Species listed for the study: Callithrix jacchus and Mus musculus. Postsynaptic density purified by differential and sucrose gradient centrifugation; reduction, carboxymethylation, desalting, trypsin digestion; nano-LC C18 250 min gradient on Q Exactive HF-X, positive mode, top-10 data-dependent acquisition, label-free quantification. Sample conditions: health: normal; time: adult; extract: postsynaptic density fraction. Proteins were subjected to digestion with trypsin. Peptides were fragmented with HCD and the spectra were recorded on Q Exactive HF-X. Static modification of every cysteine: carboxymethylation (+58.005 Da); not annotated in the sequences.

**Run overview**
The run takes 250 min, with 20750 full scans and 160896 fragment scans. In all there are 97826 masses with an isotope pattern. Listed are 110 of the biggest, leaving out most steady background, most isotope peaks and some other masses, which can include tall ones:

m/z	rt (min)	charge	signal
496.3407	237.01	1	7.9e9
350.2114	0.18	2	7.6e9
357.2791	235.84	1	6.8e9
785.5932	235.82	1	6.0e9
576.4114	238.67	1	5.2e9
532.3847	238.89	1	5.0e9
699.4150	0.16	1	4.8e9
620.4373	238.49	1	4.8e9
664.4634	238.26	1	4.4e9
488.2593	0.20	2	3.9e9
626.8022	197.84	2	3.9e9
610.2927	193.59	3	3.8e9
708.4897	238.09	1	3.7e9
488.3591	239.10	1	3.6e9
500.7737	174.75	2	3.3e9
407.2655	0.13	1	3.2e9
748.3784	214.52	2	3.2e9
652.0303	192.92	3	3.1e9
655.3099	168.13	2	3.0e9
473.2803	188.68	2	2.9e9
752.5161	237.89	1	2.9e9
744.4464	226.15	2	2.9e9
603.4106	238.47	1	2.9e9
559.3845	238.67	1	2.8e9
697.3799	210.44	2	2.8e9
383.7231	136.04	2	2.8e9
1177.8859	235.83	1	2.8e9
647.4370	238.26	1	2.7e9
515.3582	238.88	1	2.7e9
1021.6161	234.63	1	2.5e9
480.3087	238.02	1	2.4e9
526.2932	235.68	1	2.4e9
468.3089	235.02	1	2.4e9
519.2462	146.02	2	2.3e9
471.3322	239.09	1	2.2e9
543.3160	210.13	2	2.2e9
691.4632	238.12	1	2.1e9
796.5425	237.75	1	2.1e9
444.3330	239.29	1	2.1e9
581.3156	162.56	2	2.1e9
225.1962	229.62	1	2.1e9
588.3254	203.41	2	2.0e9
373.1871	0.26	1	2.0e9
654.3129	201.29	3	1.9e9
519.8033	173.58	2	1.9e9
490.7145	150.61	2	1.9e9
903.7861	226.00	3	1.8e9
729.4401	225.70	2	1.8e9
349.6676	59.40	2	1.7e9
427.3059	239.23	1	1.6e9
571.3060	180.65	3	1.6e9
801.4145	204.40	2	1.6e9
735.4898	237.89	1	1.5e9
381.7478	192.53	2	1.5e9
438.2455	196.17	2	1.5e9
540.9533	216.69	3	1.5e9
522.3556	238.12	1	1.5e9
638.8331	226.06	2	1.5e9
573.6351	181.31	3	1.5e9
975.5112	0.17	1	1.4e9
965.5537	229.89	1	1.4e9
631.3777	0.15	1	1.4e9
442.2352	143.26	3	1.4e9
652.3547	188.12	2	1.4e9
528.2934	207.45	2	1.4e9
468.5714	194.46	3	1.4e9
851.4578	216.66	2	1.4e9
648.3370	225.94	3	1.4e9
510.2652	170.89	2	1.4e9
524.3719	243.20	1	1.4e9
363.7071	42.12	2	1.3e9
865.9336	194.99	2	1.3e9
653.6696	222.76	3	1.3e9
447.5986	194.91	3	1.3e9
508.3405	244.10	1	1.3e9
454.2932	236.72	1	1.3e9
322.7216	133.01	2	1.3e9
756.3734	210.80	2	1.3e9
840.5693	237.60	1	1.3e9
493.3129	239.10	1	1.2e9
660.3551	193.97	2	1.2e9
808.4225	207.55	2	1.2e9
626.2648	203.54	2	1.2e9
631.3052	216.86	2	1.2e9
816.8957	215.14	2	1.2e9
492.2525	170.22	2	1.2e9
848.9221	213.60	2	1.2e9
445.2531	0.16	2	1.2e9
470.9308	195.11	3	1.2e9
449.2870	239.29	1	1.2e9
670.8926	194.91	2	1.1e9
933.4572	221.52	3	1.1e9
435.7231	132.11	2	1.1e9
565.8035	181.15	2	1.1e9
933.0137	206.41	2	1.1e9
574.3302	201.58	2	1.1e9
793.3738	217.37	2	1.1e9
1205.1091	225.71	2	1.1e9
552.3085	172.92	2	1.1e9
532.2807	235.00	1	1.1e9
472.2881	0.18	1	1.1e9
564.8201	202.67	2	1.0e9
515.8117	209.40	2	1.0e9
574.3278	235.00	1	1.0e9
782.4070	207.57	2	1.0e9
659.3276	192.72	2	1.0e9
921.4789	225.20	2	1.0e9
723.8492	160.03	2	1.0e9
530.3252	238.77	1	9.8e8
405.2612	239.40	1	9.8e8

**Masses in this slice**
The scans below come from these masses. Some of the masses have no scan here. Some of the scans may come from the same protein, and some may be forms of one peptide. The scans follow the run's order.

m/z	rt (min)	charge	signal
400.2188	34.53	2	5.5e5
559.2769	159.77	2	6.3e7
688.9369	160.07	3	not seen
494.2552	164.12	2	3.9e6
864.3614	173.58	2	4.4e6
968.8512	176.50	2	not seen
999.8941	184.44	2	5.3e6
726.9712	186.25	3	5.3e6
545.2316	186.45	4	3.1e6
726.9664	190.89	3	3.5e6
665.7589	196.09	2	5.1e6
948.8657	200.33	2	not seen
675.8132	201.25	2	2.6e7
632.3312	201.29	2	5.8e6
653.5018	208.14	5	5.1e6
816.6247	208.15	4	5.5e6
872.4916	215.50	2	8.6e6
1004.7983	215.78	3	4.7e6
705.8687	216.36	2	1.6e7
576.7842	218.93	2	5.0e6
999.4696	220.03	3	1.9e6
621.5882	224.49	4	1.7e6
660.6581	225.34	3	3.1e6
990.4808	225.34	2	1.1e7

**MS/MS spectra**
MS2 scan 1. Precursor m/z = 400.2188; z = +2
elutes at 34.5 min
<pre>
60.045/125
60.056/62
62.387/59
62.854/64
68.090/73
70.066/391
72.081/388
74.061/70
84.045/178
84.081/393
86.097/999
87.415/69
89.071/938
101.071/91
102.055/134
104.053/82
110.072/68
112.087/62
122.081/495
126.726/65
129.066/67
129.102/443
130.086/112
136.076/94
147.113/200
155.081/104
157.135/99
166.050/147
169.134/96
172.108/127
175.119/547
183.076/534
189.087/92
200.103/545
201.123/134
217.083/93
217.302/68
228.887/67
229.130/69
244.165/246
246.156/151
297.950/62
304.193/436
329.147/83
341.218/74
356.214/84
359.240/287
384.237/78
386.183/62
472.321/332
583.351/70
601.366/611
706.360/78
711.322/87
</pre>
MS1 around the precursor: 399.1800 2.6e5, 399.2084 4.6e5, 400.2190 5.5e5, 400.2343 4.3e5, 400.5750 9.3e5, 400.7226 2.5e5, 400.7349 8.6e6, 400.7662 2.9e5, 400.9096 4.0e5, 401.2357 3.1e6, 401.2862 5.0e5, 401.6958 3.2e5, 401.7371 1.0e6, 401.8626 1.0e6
Fragment ions: none
Match: unassigned

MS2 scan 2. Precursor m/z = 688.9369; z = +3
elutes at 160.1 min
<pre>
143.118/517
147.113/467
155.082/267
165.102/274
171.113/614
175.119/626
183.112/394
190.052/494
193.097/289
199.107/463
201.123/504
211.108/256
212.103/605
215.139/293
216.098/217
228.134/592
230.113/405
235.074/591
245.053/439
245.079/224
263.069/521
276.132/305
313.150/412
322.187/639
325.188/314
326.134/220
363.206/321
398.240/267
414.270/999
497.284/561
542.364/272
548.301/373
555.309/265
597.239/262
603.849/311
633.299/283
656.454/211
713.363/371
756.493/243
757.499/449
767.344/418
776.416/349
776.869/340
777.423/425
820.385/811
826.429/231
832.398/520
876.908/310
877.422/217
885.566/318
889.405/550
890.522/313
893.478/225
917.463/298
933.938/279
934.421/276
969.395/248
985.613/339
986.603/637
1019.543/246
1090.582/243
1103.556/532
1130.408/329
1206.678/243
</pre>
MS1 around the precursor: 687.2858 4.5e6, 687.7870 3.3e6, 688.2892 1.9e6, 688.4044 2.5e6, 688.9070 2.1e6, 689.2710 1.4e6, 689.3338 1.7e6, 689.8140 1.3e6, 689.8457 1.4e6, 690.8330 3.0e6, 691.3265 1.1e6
Fragment ions: 147.113 (y1 +K), 597.239 (y4 +CCK), 767.344 (y6 +GL), 969.395 (y8 +SD), 1130.408 (y9 +C), 263.069 (b2 +CT), 235.074 (a2)
Match: CTLTQDSQCSDGLCCKK (prob. 90%)
Protein: ADAM metallopeptidase domain 22 (ADAM22, A0A8I4A427)

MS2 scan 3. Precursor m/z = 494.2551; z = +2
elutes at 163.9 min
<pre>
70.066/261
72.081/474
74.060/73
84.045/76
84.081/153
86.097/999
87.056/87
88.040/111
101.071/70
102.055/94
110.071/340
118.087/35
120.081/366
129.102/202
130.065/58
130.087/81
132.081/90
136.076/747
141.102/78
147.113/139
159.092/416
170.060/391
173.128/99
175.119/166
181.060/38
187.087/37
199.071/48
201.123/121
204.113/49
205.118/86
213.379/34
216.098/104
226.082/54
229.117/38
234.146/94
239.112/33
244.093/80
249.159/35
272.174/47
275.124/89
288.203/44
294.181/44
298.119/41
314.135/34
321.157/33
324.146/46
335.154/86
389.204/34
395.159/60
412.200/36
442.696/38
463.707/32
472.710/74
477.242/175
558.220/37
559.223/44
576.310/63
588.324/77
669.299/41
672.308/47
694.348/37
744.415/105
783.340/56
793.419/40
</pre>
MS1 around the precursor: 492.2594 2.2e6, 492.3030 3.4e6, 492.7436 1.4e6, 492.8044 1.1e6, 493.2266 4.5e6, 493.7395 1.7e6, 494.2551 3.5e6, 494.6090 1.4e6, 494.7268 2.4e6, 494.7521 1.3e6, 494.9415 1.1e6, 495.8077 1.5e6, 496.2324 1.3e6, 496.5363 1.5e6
Fragment ions: 175.119 (y1 +R), 288.203 (y2 +L), 588.324 (y4 +NW), 744.415 (y6 +GV), 244.093 (b2 +NE), 226.082 (b2-H2O), 87.056 (a1), 216.098 (a2), 72.081 (Imm-V), 84.045 (Imm-E-H2O), 86.097 (Imm-L/I), 102.055 (Imm-E), 159.092 (Imm-W)
Match: NEGVNWLR (prob. 90%)
Protein: Charged multivesicular body protein 1a (Chmp1a, Q921W0, Mus musculus)

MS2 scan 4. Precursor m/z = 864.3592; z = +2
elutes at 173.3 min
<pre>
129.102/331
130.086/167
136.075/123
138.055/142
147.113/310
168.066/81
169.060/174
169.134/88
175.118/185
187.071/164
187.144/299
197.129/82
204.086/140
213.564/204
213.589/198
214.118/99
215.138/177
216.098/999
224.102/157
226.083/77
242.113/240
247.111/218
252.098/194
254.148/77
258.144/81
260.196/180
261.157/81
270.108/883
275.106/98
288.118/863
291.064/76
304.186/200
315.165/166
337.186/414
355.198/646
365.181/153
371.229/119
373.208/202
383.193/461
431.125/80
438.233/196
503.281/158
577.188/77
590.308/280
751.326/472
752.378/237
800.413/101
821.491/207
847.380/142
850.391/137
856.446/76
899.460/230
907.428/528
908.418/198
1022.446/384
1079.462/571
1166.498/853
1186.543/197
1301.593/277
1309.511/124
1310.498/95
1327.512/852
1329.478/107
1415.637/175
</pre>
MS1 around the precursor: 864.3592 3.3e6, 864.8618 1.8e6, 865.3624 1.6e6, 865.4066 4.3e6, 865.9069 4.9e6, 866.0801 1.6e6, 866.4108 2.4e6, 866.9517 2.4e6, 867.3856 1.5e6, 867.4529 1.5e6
Fragment ions: 147.113 (y1 +K), 260.196 (y2 +L), 503.281 (y4 +NE), 590.308 (y5 +S), 751.326 (y6 +C), 850.391 (y7 +V), 1022.446 (y9 +N[+0.9840]G), 1079.462 (y10 +G), 1166.498 (y11 +S), 1327.512 (y12 +C), 187.071 (b2 +EG), 288.118 (b3 +T), 129.102 (y1-H2O), 130.086 (y1-NH3), 371.229 (y3-H2O), 1309.511 (y12-H2O), 169.060 (b2-H2O), 270.108 (b3-H2O), 383.193 (b4-H2O), 187.144 (TI-CO internal), 197.129 (TI-H2O internal), 215.138 (TI internal), 247.111 (IC-CO internal), 275.106 (IC internal)
Match: EGTICSGN[+0.9840]GVCSNELK (prob. 99%)
Protein: ADAM metallopeptidase domain 22 (ADAM22, A0A8I4A427)

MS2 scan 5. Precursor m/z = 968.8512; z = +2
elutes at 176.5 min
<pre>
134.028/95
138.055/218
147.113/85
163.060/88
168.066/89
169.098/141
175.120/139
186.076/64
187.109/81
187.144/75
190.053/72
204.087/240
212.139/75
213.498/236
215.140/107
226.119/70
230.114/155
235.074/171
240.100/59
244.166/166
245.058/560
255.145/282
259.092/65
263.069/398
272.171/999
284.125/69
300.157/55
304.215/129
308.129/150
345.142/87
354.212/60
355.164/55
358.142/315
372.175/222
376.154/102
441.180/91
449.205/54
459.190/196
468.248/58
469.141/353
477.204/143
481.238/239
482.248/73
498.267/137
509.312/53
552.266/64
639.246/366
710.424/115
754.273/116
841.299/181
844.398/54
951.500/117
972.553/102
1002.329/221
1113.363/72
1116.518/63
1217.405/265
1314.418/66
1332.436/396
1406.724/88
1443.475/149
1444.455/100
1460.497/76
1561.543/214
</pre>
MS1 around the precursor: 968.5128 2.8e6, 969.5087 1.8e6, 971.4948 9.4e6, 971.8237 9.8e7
Compared with scan 2, the neutral mass is about 128.10 Da lighter. The peaks in common include that scan's b2 and y1. Moved by the same mass: that scan's y4 to 469.141 (y3 here), y6 to 639.246 (y5 here), y8 to 841.299 (y7 here), y9 to 1002.329 (y8 here).
Fragment ions: 147.113 (y1 +K), 308.129 (y2 +C), 469.141 (y3 +C), 639.246 (y5 +GL), 754.273 (y6 +D), 841.299 (y7 +S), 1002.329 (y8 +C), 1217.405 (y10 +SQ), 1332.436 (y11 +D), 1460.497 (y12 +Q), 1561.543 (y13 +T), 263.069 (b2 +CT), 376.154 (b3 +L), 477.204 (b4 +T), 1113.363 (y9-NH3), 1314.418 (y11-H2O), 1443.475 (y12-NH3), 245.058 (b2-H2O), 358.142 (b3-H2O), 459.190 (b4-H2O), 134.028 (a1), 235.074 (a2), 449.205 (a4), 187.144 (TL-CO internal), 215.140 (TL internal), 230.114 (TQ internal), 345.142 (TQD internal)
Match: CTLTQDSQCSDGLCCK (prob. 99%)
Protein: ADAM metallopeptidase domain 22 (ADAM22, A0A8I4A427)

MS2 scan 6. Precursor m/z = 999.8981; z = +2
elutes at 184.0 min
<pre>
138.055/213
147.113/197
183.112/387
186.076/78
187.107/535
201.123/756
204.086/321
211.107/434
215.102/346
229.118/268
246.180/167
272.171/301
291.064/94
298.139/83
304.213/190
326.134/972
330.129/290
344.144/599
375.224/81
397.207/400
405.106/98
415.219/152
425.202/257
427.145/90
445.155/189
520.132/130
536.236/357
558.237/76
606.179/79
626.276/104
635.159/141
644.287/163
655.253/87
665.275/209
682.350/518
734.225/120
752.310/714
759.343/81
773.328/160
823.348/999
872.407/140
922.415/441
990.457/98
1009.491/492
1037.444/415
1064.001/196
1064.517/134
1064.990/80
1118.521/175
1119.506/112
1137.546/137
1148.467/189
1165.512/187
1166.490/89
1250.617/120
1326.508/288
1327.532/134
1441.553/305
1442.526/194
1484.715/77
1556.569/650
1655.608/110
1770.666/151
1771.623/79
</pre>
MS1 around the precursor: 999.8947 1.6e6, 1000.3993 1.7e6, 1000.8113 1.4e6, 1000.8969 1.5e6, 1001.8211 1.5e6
Fragment ions: 147.113 (y1 +K), 246.180 (y2 +V), 375.224 (y3 +E), 536.236 (y4 +C), 665.275 (y5 +E), 752.310 (y6 +S), 823.348 (y7 +A), 922.415 (y8 +V), 1037.444 (y9 +D), 1165.512 (y10 +Q), 1326.508 (y11 +C), 1441.553 (y12 +D), 1556.569 (y13 +D), 1770.666 (y15 +DV), 229.118 (b2 +EV), 344.144 (b3 +D), 558.237 (b5 +VD), 1148.467 (y10-NH3), 211.107 (b2-H2O), 326.134 (b3-H2O), 425.202 (b4-H2O), 655.253 (b6-H2O), 201.123 (a2), 187.107 (VD-CO internal), 215.102 (VD internal), 291.064 (EC internal), 330.129 (DVD internal), 405.106 (DCQ internal), 445.155 (DVDD internal), 520.132 (DDCQ internal)
Match: EVDVDDCQDVASECEVK (prob. 99%)
Protein: Thioredoxin (TXN, Q9BDJ3)

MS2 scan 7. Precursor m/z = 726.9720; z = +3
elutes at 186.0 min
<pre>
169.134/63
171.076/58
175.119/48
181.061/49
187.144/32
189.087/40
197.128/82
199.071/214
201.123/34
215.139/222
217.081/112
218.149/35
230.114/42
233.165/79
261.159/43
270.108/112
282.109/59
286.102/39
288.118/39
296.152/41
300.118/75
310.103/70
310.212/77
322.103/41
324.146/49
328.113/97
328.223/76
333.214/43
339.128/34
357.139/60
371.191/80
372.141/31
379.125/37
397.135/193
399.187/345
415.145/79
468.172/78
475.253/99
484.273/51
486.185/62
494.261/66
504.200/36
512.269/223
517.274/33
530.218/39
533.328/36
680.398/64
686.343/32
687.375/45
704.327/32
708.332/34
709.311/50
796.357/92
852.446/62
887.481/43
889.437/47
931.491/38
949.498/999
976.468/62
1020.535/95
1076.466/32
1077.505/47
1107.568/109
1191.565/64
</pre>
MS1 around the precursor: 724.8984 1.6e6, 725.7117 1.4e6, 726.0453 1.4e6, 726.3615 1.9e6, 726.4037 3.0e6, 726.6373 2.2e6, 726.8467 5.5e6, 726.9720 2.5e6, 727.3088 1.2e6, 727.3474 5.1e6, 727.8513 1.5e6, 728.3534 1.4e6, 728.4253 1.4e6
Fragment ions: 218.149 (y2 +AK), 796.357 (y7), 324.146 (b2 +HW), 486.185 (b8²⁺), 201.123 (y2-NH3), 296.152 (a2)
Match: HWIGSDCNTYFPHNDDAK with an M+1 precursor (prob. 40%)
Protein: ADAM metallopeptidase domain 22 (ADAM22, A0A8I4A427), if the peptide is right

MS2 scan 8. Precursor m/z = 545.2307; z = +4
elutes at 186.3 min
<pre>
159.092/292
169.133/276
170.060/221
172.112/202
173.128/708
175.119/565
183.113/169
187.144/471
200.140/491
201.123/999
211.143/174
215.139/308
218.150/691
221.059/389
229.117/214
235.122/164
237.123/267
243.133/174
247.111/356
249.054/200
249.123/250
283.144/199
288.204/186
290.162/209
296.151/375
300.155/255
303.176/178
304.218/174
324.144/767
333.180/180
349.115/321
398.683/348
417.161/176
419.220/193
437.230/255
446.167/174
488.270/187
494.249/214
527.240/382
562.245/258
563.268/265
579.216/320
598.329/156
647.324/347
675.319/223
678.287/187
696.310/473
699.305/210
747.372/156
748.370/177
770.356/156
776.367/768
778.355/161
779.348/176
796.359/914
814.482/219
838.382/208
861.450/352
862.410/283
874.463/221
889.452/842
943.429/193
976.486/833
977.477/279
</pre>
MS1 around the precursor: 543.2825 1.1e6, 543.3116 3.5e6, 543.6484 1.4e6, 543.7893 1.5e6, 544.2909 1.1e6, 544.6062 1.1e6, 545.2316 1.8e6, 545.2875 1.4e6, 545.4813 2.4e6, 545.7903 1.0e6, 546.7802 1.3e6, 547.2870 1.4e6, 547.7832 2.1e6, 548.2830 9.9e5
Fragment ions: 218.150 (y2 +AK), 333.180 (y3 +D), 562.245 (y5 +ND), 699.305 (y6 +H), 796.359 (y7 +P), 398.683 (y7²⁺), 943.429 (y8 +F), 324.144 (b2 +HW), 437.230 (b3 +I), 494.249 (b4 +G), 696.310 (b6 +SD), 200.140 (y2-H2O), 201.123 (y2-NH3), 778.355 (y7-H2O), 419.220 (b3-H2O), 563.268 (b5-H2O), 296.151 (a2), 579.216 (PHNDD internal), 159.092 (Imm-W)
Match: HWIGSDCNTYFPHNDDAK (prob. 99%)
Protein: ADAM metallopeptidase domain 22 (ADAM22, A0A8I4A427)

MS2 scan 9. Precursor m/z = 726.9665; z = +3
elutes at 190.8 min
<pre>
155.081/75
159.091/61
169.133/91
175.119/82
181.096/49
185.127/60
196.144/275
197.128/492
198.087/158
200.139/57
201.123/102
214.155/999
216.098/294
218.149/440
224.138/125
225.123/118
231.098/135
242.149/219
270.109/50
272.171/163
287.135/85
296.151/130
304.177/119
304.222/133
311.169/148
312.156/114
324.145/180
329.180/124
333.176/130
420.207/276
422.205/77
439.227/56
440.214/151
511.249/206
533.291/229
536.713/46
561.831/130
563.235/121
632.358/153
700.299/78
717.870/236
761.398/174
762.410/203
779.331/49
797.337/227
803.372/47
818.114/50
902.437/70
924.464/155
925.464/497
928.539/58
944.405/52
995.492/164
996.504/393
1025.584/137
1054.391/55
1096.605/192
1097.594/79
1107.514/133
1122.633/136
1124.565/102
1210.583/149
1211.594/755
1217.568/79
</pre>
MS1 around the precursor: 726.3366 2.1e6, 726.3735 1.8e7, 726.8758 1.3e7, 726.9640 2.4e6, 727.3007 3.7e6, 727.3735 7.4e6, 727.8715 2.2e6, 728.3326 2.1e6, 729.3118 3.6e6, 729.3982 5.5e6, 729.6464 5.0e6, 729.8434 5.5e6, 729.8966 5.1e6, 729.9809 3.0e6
Relative to scan 8, the neutral mass is about 0.98 Da heavier. Shared peaks include scan 8's b2, y2 and y3. Moved by the same mass: that scan's y5 to 563.235, y6 to 700.299, y7 to 797.337, y8 to 944.405.
Fragment ions: 218.149 (y2 +AK), 333.176 (y3 +D), 563.235 (y5 +N[+0.9840]D), 700.299 (y6 +H), 797.337 (y7 +P), 944.405 (y8 +F), 324.145 (b2 +HW), 536.713 (b9²⁺), 200.139 (y2-H2O), 201.123 (y2-NH3), 779.331 (y7-H2O), 1054.391 (b9-H2O), 296.151 (a2), 159.091 (Imm-W)
Match: HWIGSDCNTYFPHN[+0.9840]DDAK (prob. 85%)
Protein: ADAM metallopeptidase domain 22 (ADAM22, A0A8I4A427)

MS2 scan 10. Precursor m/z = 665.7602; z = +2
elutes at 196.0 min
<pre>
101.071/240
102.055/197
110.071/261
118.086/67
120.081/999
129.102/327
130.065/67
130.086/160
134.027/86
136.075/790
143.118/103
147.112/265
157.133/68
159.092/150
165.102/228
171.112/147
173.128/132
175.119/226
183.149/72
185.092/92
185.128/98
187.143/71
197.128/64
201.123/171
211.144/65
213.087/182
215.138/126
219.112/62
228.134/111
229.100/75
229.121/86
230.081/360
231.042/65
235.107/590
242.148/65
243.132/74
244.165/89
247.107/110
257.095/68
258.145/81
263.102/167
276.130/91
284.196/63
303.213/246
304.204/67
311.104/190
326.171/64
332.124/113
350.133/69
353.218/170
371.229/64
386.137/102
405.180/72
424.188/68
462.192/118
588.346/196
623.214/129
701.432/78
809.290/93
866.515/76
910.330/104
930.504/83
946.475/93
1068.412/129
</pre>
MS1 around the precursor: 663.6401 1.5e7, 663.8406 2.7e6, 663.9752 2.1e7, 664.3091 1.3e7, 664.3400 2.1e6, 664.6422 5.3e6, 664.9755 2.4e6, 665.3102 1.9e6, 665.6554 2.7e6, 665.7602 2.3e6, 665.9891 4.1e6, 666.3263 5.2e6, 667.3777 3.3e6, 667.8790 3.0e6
Fragment ions: 147.112 (y1 +K), 405.180 (y3 +PC), 623.214 (y5 +CG), 809.290 (y6 +W), 910.330 (y7 +T), 1068.412 (y9 +SA), 263.102 (b2 +DF), 350.133 (b3 +S), 129.102 (y1-H2O), 130.086 (y1-NH3), 332.124 (b3-H2O), 235.107 (a2), 120.081 (Imm-F), 159.092 (Imm-W)
Match: DFSATWCGPCK (prob. 99%)
Protein: Thioredoxin (TXN, Q9BDJ3)

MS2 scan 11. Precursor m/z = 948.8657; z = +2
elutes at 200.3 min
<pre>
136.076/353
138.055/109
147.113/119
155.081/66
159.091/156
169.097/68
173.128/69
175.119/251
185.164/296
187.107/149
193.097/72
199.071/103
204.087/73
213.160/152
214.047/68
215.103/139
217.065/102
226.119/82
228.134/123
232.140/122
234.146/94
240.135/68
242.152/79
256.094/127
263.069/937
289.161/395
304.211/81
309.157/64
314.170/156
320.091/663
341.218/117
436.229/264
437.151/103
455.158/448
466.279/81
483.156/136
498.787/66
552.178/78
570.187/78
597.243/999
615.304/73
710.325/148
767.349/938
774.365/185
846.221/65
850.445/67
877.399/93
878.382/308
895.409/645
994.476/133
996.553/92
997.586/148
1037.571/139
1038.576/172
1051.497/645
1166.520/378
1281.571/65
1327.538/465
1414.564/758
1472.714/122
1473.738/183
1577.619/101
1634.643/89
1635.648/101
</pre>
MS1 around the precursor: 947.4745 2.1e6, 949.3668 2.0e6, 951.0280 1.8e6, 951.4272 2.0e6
Fragment ions: 175.119 (y1 +R), 232.140 (y2 +G), 289.161 (y3 +G), 436.229 (y4 +F), 597.243 (y5 +C), 710.325 (y6 +I), 767.349 (y7 +G), 895.409 (y8 +Q), 994.476 (y9 +V), 1051.497 (y10 +G), 1166.520 (y11 +D), 1327.538 (y12 +C), 1414.564 (y13 +S), 1577.619 (y14 +Y), 1634.643 (y15 +G), 263.069 (b2 +M[+15.9949]D), 320.091 (b3 +G), 483.156 (b4 +Y), 570.187 (b5 +S), 846.221 (b7 +CD), 878.382 (y8-NH3), 199.071 (b2-CH4SO), 256.094 (b3-CH4SO), 552.178 (b5-H2O), 455.158 (a4), 228.134 (VQ internal), 136.076 (Imm-Y), 1635.648 (y15 iso1)
Match: M[+15.9949]DGYSCDGVQGICFGGR (prob. 99%)
Protein: ADAM metallopeptidase domain 22 (ADAM22, A0A8I4A427)

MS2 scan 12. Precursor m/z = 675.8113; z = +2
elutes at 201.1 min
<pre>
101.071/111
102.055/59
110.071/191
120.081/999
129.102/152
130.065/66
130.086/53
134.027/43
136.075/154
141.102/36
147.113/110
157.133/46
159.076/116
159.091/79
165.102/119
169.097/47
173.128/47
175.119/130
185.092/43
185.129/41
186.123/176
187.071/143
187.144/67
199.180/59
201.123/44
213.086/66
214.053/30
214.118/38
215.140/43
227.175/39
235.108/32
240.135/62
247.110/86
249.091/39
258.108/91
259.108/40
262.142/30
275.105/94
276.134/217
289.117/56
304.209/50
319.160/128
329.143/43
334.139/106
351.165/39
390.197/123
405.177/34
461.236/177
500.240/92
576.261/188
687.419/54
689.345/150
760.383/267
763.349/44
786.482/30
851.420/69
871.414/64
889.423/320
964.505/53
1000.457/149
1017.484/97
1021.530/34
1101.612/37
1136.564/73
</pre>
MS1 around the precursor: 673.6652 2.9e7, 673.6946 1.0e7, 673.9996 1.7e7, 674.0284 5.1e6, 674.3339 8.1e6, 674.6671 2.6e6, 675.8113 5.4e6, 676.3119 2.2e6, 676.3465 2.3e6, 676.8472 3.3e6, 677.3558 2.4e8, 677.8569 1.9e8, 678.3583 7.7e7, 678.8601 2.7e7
Fragment ions: 147.113 (y1 +K), 262.142 (y2 +D), 319.160 (y3 +G), 390.197 (y4 +A), 461.236 (y5 +A), 576.261 (y6 +D), 689.345 (y7 +L), 760.383 (y8 +A), 889.423 (y9 +E), 1017.484 (y10 +Q), 187.071 (b2 +DA), 334.139 (b3 +F), 129.102 (y1-H2O), 130.086 (y1-NH3), 871.414 (y9-H2O), 1000.457 (y10-NH3), 500.240 (y10-H2O²⁺), 159.076 (a2), 157.133 (AL-CO internal), 185.129 (AL internal), 258.108 (QE internal), 276.134 (FQ internal), 329.143 (QEA internal), 405.177 (FQE internal), 101.071 (Imm-Q), 102.055 (Imm-E), 120.081 (Imm-F)
Match: DAFQEALDAAGDK (prob. 99%)
Protein: Thioredoxin (TXN, Q9BDJ3)

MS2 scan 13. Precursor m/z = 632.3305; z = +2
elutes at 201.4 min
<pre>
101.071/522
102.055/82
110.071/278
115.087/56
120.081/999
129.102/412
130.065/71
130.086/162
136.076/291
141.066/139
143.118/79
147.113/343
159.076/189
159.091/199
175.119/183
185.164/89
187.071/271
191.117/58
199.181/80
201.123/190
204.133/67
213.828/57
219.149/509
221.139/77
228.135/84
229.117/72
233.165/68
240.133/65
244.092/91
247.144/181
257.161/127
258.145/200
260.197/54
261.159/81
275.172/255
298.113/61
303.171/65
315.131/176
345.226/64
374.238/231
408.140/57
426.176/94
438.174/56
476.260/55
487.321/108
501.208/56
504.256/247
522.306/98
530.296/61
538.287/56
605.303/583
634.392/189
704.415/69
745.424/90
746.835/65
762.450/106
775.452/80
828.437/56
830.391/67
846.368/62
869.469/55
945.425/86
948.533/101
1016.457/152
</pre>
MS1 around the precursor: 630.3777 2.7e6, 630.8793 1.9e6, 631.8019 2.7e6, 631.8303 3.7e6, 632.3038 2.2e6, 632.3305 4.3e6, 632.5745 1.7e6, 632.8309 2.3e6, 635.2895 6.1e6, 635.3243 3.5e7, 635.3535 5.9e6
Fragment ions: none
Match: none found

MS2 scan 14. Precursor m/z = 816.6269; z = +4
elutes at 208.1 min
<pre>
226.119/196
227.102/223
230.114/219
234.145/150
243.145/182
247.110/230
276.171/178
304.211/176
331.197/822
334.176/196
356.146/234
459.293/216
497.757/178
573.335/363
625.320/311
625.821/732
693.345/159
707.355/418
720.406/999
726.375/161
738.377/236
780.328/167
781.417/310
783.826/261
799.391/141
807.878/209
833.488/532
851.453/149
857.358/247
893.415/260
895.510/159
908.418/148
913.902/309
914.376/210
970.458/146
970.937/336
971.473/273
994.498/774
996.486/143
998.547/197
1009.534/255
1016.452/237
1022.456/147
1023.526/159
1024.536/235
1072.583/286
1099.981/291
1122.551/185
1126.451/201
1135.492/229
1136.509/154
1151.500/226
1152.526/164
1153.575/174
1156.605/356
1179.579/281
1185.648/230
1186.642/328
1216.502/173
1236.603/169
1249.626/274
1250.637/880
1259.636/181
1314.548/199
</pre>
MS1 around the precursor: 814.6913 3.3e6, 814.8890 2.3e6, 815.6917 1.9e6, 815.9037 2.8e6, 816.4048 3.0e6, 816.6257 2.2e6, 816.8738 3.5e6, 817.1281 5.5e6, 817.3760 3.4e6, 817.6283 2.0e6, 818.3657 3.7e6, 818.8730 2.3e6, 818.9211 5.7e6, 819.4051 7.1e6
Fragment ions: 234.145 (y2 +SK), 331.197 (y3 +P), 459.293 (y4 +K), 573.335 (y5 +N), 720.406 (y6 +F), 833.488 (y7 +L), 994.498 (y8 +C), 497.757 (y8²⁺), 1122.551 (y10 +GA), 1179.579 (y11 +G), 1236.603 (y12 +G), 276.171 (b2 +KF), 780.328 (b6), 893.415 (b7 +I), 1022.456 (b8 +E), 1151.500 (b9 +E), 1314.548 (b10 +Y), 783.826 (b12²⁺ +HD), 857.358 (b13²⁺ +F), 913.902 (b14²⁺ +L), 970.937 (b15²⁺ +N), 1099.981 (b19²⁺), 1135.492 (b20²⁺ +A), 230.114 (TQ internal), 243.145 (NK internal)
Match: KFTQCNIEEYHDFLNSGGGACLFNKPSK (prob. 99%)
Protein: ADAM metallopeptidase domain 22 (ADAM22, A0A8I4A427)

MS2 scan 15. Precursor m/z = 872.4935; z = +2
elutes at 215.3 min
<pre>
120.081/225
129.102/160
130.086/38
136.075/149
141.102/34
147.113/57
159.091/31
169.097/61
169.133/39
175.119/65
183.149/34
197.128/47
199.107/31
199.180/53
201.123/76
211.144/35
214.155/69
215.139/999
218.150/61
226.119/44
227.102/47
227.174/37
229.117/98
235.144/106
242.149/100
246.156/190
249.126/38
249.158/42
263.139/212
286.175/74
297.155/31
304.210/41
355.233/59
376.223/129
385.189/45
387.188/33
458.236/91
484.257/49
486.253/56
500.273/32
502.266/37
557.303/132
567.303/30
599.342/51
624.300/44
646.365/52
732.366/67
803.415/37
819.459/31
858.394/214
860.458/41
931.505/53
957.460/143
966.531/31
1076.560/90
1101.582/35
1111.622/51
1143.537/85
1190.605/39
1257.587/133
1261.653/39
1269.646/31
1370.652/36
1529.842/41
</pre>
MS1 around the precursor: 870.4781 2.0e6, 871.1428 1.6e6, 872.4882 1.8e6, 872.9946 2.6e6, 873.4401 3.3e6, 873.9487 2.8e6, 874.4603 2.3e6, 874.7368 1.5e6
Fragment ions: 215.139 (y2 +PV), 286.175 (y3 +A), 229.117 (b2 +VE), 387.188 (b4 +TG), 486.253 (b5 +V), 599.342 (b6 +L), 1111.622 (b11), 1529.842 (b15), 197.128 (y2-H2O), 201.123 (a2), 385.189 (PGMV internal), 484.257 (PGMVV internal), 120.081 (Imm-F)
Match: VETGVLKPGMVVTFAPV (prob. 85%)
Protein: Elongation factor 1-alpha (LOC128932493, A0A8I3VX86)

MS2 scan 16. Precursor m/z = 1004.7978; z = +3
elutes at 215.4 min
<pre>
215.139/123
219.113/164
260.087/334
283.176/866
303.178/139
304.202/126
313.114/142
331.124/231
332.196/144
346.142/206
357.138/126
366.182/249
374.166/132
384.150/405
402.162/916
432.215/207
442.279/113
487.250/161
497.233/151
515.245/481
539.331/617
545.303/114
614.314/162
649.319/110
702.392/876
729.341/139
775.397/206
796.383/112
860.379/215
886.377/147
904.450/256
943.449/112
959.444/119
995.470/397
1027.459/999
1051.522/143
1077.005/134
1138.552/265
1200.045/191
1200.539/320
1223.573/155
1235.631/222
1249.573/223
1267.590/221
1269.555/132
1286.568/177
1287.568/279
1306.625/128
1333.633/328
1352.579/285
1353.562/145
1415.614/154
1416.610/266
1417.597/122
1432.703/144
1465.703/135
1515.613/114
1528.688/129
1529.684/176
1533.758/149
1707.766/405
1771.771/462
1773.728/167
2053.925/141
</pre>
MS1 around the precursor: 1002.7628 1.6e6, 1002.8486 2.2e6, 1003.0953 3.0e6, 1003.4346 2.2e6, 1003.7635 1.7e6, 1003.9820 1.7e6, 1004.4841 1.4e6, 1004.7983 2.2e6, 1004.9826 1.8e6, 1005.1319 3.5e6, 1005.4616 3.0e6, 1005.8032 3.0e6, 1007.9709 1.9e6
Fragment ions: 442.279 (y4), 539.331 (y5 +P), 702.392 (y6 +Y), 904.450 (y8 +SD), 1051.522 (y9 +F), 1138.552 (y10 +S), 1267.590 (y11 +E), 1771.771 (y15), 886.377 (y15²⁺), 2053.925 (y18 +PGK), 1077.005 (y19²⁺ +V), 1200.045 (y21²⁺ +DM), 1249.573 (y22²⁺ +V), 260.087 (b3 +SGD), 331.124 (b4 +A), 402.162 (b5 +A), 515.245 (b6 +I), 614.314 (b7 +V), 729.341 (b8 +D), 860.379 (b9 +M), 959.444 (b10 +V), 1707.766 (y15-CH4SO), 313.114 (b4-H2O), 384.150 (b5-H2O), 497.233 (b6-H2O), 374.166 (a5), 487.250 (a6), 283.176 (PGK internal), 346.142 (VDM internal), 1200.539 (y21²⁺ iso1)
Match: SGDAAIVDMVPGKPM[+15.9949]CVESFSDYPPLGR (prob. 99%)
Protein: Elongation factor 1-alpha (LOC128932493, A0A8I3VX86)
Further peaks fit a co-eluting peptide: FAFLLESTM[+15.9949]NEYIEQR (2+, m/z 1003.98): 219.113 (b2), 303.178 (y2), 366.182 (b3), 545.303 (y4), 1286.568 (y10), 1415.614 (y11), 1528.688 (y12)

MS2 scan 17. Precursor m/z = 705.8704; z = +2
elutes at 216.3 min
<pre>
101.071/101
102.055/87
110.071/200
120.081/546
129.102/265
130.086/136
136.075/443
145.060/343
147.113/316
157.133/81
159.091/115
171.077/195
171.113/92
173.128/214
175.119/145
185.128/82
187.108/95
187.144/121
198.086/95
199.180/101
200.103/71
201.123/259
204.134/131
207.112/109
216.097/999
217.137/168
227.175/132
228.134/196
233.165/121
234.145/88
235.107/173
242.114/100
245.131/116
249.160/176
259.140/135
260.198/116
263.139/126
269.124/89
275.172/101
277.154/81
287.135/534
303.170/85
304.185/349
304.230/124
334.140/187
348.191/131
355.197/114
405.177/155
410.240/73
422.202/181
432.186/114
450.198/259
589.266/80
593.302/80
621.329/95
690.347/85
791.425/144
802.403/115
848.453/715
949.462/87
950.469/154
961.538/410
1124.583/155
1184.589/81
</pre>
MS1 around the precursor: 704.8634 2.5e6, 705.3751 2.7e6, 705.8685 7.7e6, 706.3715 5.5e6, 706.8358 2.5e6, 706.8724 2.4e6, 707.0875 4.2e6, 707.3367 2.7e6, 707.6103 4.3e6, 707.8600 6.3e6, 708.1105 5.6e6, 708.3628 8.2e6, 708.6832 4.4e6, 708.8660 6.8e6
Fragment ions: 147.113 (y1 +K), 260.198 (y2 +L), 621.329 (y5 +CSL), 791.425 (y7 +GI), 848.453 (y8 +G), 961.538 (y9 +I), 145.060 (b2 +SG), 216.097 (b3 +A), 287.135 (b4 +A), 450.198 (b5 +Y), 129.102 (y1-H2O), 130.086 (y1-NH3), 198.086 (b3-H2O), 269.124 (b4-H2O), 432.186 (b5-H2O), 259.140 (a4), 422.202 (a5), 171.113 (IG internal), 173.128 (SL-CO internal), 199.180 (LL-CO internal), 200.103 (GAA internal), 201.123 (SL internal), 207.112 (AY-CO internal), 227.175 (LL internal), 228.134 (IGG internal), 235.107 (AY internal), 249.160 (YI-CO internal), 277.154 (YI internal), 348.191 (AYI internal), 136.075 (Imm-Y)
Match: SGAAYIGGICSLLK (prob. 99%)
Protein: ADAM metallopeptidase domain 22 (ADAM22, A0A8I4A427)

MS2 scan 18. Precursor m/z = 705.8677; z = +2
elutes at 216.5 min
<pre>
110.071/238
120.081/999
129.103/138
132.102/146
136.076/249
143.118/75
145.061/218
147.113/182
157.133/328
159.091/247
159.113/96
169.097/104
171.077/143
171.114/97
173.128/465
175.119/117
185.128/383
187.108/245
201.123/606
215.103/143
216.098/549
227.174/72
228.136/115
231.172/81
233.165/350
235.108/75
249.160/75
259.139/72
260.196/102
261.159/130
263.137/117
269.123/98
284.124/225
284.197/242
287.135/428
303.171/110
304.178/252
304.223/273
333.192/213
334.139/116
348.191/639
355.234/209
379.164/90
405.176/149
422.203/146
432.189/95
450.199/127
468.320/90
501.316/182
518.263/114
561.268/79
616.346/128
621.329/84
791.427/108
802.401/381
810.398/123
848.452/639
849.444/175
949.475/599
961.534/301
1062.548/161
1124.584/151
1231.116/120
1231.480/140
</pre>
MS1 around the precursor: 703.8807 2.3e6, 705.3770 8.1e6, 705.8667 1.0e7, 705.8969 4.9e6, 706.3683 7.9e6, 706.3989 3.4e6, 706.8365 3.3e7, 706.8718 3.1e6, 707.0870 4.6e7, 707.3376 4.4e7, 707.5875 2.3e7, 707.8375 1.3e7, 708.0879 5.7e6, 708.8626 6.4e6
Same precursor as scan 17 and at about the same time. Recurring here: scan 17's b4, b5, y1, y2, y5, y7, y8 and y9.
Fragment ions: 147.113 (y1 +K), 260.196 (y2 +L), 621.329 (y5 +CSL), 791.427 (y7 +GI), 848.452 (y8 +G), 961.534 (y9 +I), 1124.584 (y10 +Y), 145.061 (b2 +SG), 216.098 (b3 +A), 287.135 (b4 +A), 450.199 (b5 +Y), 129.103 (y1-H2O), 269.123 (b4-H2O), 432.189 (b5-H2O), 259.139 (a4), 422.203 (a5), 228.136 (IGG internal), 348.191 (AYI internal), 136.076 (Imm-Y)
Match: SGAAYIGGICSLLK (prob. 99%)
Protein: ADAM metallopeptidase domain 22 (ADAM22, A0A8I4A427)

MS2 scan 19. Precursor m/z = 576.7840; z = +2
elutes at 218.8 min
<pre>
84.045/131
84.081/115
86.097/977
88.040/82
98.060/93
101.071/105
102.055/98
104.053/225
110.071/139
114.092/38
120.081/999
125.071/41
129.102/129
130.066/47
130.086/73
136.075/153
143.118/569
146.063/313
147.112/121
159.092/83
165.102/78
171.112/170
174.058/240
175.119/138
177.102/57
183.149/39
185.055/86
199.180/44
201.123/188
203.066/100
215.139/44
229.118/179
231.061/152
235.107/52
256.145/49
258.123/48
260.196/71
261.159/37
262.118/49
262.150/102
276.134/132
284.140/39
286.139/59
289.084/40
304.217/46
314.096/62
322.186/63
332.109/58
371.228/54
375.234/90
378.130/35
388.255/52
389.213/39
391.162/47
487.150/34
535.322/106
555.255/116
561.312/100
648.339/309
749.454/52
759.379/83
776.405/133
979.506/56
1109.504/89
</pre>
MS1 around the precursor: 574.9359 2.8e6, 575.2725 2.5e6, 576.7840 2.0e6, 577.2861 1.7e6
Fragment ions: 147.112 (y1 +K), 260.196 (y2 +L), 388.255 (y3 +Q), 535.322 (y4 +F), 749.454 (y6 +TL), 375.234 (y6²⁺), 979.506 (y8 +DD), 174.058 (b1 +[+42.0106]-M), 289.084 (b2 +D), 129.102 (y1-H2O), 130.086 (y1-NH3), 371.228 (y3-NH3), 487.150 (b4-H2O), 146.063 (a1), 203.066 (DD-CO internal), 215.139 (TL internal), 231.061 (DD internal), 261.159 (LF internal), 276.134 (FQ internal), 314.096 (DDT-H2O internal), 332.109 (DDT internal), 84.045 (Imm-Q-NH3), 84.081 (Imm-K-NH3), 86.097 (Imm-L/I), 88.040 (Imm-D), 101.071 (Imm-Q), 104.053 (Imm-M), 120.081 (Imm-F)
Match: [+42.0106]-MDDTLFQLK (prob. 99%)
Protein: Charged multivesicular body protein 1a (Chmp1a, Q921W0, Mus musculus)

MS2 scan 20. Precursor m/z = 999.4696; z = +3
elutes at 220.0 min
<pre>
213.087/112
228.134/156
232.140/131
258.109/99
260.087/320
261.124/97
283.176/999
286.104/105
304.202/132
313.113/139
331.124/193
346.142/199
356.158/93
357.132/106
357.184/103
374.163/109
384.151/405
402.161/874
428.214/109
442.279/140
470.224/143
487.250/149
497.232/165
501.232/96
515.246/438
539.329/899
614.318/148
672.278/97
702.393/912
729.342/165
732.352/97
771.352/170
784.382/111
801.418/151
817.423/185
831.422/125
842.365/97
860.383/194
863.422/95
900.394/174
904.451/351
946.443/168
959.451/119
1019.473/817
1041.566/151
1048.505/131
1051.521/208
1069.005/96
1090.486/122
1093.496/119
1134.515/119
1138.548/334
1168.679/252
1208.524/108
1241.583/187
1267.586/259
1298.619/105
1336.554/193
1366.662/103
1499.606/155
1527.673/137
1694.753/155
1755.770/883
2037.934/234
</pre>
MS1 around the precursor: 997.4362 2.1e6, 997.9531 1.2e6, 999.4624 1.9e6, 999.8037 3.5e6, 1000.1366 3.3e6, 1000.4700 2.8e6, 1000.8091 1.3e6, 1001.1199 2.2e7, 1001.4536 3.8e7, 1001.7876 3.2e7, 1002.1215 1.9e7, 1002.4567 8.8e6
Against scan 16, this peptide measures about 15.98 Da lighter. Recurring here: scan 16's b10, y4, y5, y6, y8, y9, y10 and y11. Moved by the same mass, divided by the ion's charge: scan 16's y15 to 1755.770, y18 to 2037.934, y19²⁺ to 1069.005, y22²⁺ to 1241.583.
Fragment ions: 232.140 (y2 +GR), 442.279 (y4 +PL), 539.329 (y5 +P), 702.393 (y6 +Y), 817.423 (y7 +D), 904.451 (y8 +S), 1051.521 (y9 +F), 1138.548 (y10 +S), 1267.586 (y11 +E), 1366.662 (y12 +V), 1527.673 (y13 +C), 1755.770 (y15 +PM), 2037.934 (y18 +PGK), 1019.473 (y18²⁺), 1069.005 (y19²⁺ +V), 1134.515 (y20²⁺ +M), 1241.583 (y22²⁺ +VD), 260.087 (b3 +SGD), 331.124 (b4 +A), 402.161 (b5 +A), 515.246 (b6 +I), 614.318 (b7 +V), 729.342 (b8 +D), 860.383 (b9 +M), 959.451 (b10 +V), 1090.486 (b21²⁺), 313.113 (b4-H2O), 384.151 (b5-H2O), 497.232 (b6-H2O), 842.365 (b9-H2O), 487.250 (a6), 258.109 (DAA internal), 261.124 (YP internal), 283.176 (PGK internal), 346.142 (VDM internal)
Match: SGDAAIVDMVPGKPMCVESFSDYPPLGR (prob. 99%)
Protein: Elongation factor 1-alpha (LOC128932493, A0A8I3VX86)

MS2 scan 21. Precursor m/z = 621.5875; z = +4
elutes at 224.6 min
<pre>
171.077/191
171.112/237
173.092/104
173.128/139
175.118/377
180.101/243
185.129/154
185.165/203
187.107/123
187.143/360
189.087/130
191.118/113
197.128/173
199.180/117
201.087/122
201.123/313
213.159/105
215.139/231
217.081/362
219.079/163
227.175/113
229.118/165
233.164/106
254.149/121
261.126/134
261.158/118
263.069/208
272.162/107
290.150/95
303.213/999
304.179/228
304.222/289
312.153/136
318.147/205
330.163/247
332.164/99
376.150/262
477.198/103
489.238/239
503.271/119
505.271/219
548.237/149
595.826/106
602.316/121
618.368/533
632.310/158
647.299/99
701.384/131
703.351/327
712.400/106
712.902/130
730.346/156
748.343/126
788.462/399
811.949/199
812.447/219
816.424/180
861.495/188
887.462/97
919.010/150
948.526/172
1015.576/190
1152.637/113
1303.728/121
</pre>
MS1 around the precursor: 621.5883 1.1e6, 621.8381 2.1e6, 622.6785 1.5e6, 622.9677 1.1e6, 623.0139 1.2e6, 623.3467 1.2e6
Fragment ions: 175.118 (y1 +R), 303.213 (y2 +K), 505.271 (y4 +SD), 788.462 (y7 +GII), 1015.576 (y9 +NI), 1152.637 (y10 +H), 712.400 (y13²⁺ +SLA), 811.949 (y15²⁺ +AQ), 919.010 (y17²⁺ +TL), 217.081 (b2 +TD), 330.163 (b3 +L), 477.198 (b4 +M[+15.9949]), 548.237 (b5 +A), 647.299 (b6 +V), 748.343 (b7 +T), 312.153 (b3-H2O), 730.346 (b7-H2O), 189.087 (a2), 318.147 (M[+15.9949]AV internal), 332.164 (LM[+15.9949]A internal), 376.150 (DLM[+15.9949] internal), 712.902 (y13²⁺ iso1), 812.447 (y15²⁺ iso1)
Match: TDLM[+15.9949]AVTLAQSLAHNIGIISDKR (prob. 99%)
Protein: ADAM metallopeptidase domain 22 (ADAM22, A0A8I4A427)

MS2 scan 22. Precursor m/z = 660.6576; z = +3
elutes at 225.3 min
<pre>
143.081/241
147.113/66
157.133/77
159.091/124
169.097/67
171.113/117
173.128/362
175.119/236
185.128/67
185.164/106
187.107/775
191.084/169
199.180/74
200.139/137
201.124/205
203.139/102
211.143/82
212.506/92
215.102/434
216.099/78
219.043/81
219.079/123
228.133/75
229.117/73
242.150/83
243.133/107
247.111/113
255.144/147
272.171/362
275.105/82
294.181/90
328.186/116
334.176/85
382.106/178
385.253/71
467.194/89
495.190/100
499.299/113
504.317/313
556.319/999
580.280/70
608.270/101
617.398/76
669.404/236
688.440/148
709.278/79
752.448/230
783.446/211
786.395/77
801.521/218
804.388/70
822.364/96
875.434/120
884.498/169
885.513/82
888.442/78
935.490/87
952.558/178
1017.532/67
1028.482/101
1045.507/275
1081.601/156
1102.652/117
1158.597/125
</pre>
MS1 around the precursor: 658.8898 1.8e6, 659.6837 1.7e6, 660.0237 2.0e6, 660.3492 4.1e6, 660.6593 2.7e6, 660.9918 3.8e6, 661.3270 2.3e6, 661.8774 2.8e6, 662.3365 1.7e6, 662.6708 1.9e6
Fragment ions: 175.119 (y1 +R), 272.171 (y2 +P), 385.253 (y3 +I), 499.299 (y4 +N), 556.319 (y5 +G), 669.404 (y6 +I), 783.446 (y7 +N), 884.498 (y8 +T), 1045.507 (y9 +C), 1158.597 (y10 +L), 215.102 (b2 +DV), 328.186 (b3 +L), 709.278 (b6 +CGY), 822.364 (b7 +L), 255.144 (y2-NH3), 1028.482 (y9-NH3), 187.107 (a2), 171.113 (IG internal), 200.139 (NI-CO internal), 211.143 (IP internal), 216.099 (TN internal), 219.043 (CG internal), 228.133 (NI internal), 247.111 (LC-CO internal), 275.105 (LC internal), 334.176 (GYL internal), 382.106 (CGY internal), 495.190 (LCGY internal)
Match: DVLCGYLLCTNIGNIPR (prob. 99%)
Protein: ADAM metallopeptidase domain 22 (ADAM22, A0A8I4A427)

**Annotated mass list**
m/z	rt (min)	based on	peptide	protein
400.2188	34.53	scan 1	unknown	-
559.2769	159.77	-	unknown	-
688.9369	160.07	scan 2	CTLTQDSQCSDGLCCKK	ADAM22
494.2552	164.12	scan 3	NEGVNWLR	Chmp1a
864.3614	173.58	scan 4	EGTICSGN[+0.9840]GVCSNELK	ADAM22
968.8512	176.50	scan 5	CTLTQDSQCSDGLCCK	ADAM22
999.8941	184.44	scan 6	EVDVDDCQDVASECEVK	TXN
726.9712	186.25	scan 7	HWIGSDCNTYFPHNDDAK with an M+1 precursor (only a guess)	ADAM22, if the peptide is right
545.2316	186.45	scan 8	HWIGSDCNTYFPHNDDAK	ADAM22
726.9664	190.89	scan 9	HWIGSDCNTYFPHN[+0.9840]DDAK	ADAM22
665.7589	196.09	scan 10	DFSATWCGPCK	TXN
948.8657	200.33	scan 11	M[+15.9949]DGYSCDGVQGICFGGR	ADAM22
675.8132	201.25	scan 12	DAFQEALDAAGDK	TXN
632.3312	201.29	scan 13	unknown	-
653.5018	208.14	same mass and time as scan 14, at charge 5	KFTQCNIEEYHDFLNSGGGACLFNKPSK	ADAM22
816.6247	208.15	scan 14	KFTQCNIEEYHDFLNSGGGACLFNKPSK	ADAM22
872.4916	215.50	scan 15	VETGVLKPGMVVTFAPV	Elongation factor 1-alpha (A0A8I3VX86)
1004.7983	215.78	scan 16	SGDAAIVDMVPGKPM[+15.9949]CVESFSDYPPLGR	Elongation factor 1-alpha (A0A8I3VX86)
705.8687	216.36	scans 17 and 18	SGAAYIGGICSLLK	ADAM22
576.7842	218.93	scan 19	[+42.0106]-MDDTLFQLK	Chmp1a
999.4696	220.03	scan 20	SGDAAIVDMVPGKPMCVESFSDYPPLGR	Elongation factor 1-alpha (A0A8I3VX86)
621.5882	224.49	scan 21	TDLM[+15.9949]AVTLAQSLAHNIGIISDKR	ADAM22
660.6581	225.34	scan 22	DVLCGYLLCTNIGNIPR	ADAM22
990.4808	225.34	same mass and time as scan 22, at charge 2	DVLCGYLLCTNIGNIPR	ADAM22

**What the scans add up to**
- Scans 2, 4, 5, 8, 9, 11, 14, 17, 18, 21 and 22: 9 peptides of ADAM metallopeptidase domain 22 (ADAM22, A0A8I4A427). These scans cover residues 392-405, 415-437, 465-492, 529-545, 582-598, 649-665, 736-751 and 757-774 of its 1005 residues. Scan 7 may belong here too.
- Scans 3 and 19: 2 peptides of Charged multivesicular body protein 1a (Chmp1a, Q921W0, Mus musculus). These scans cover residues 1-9 and 57-64 of its 196 residues.
- Scans 6, 10 and 12: 3 peptides of Thioredoxin (TXN, Q9BDJ3). These scans cover residues 9-21, 26-36 and 56-72 of its 105 residues.
- Scans 15, 16 and 20: 2 peptides of Elongation factor 1-alpha (LOC128932493, A0A8I3VX86). These scans cover residues 267-283 and 396-423 of its 462 residues.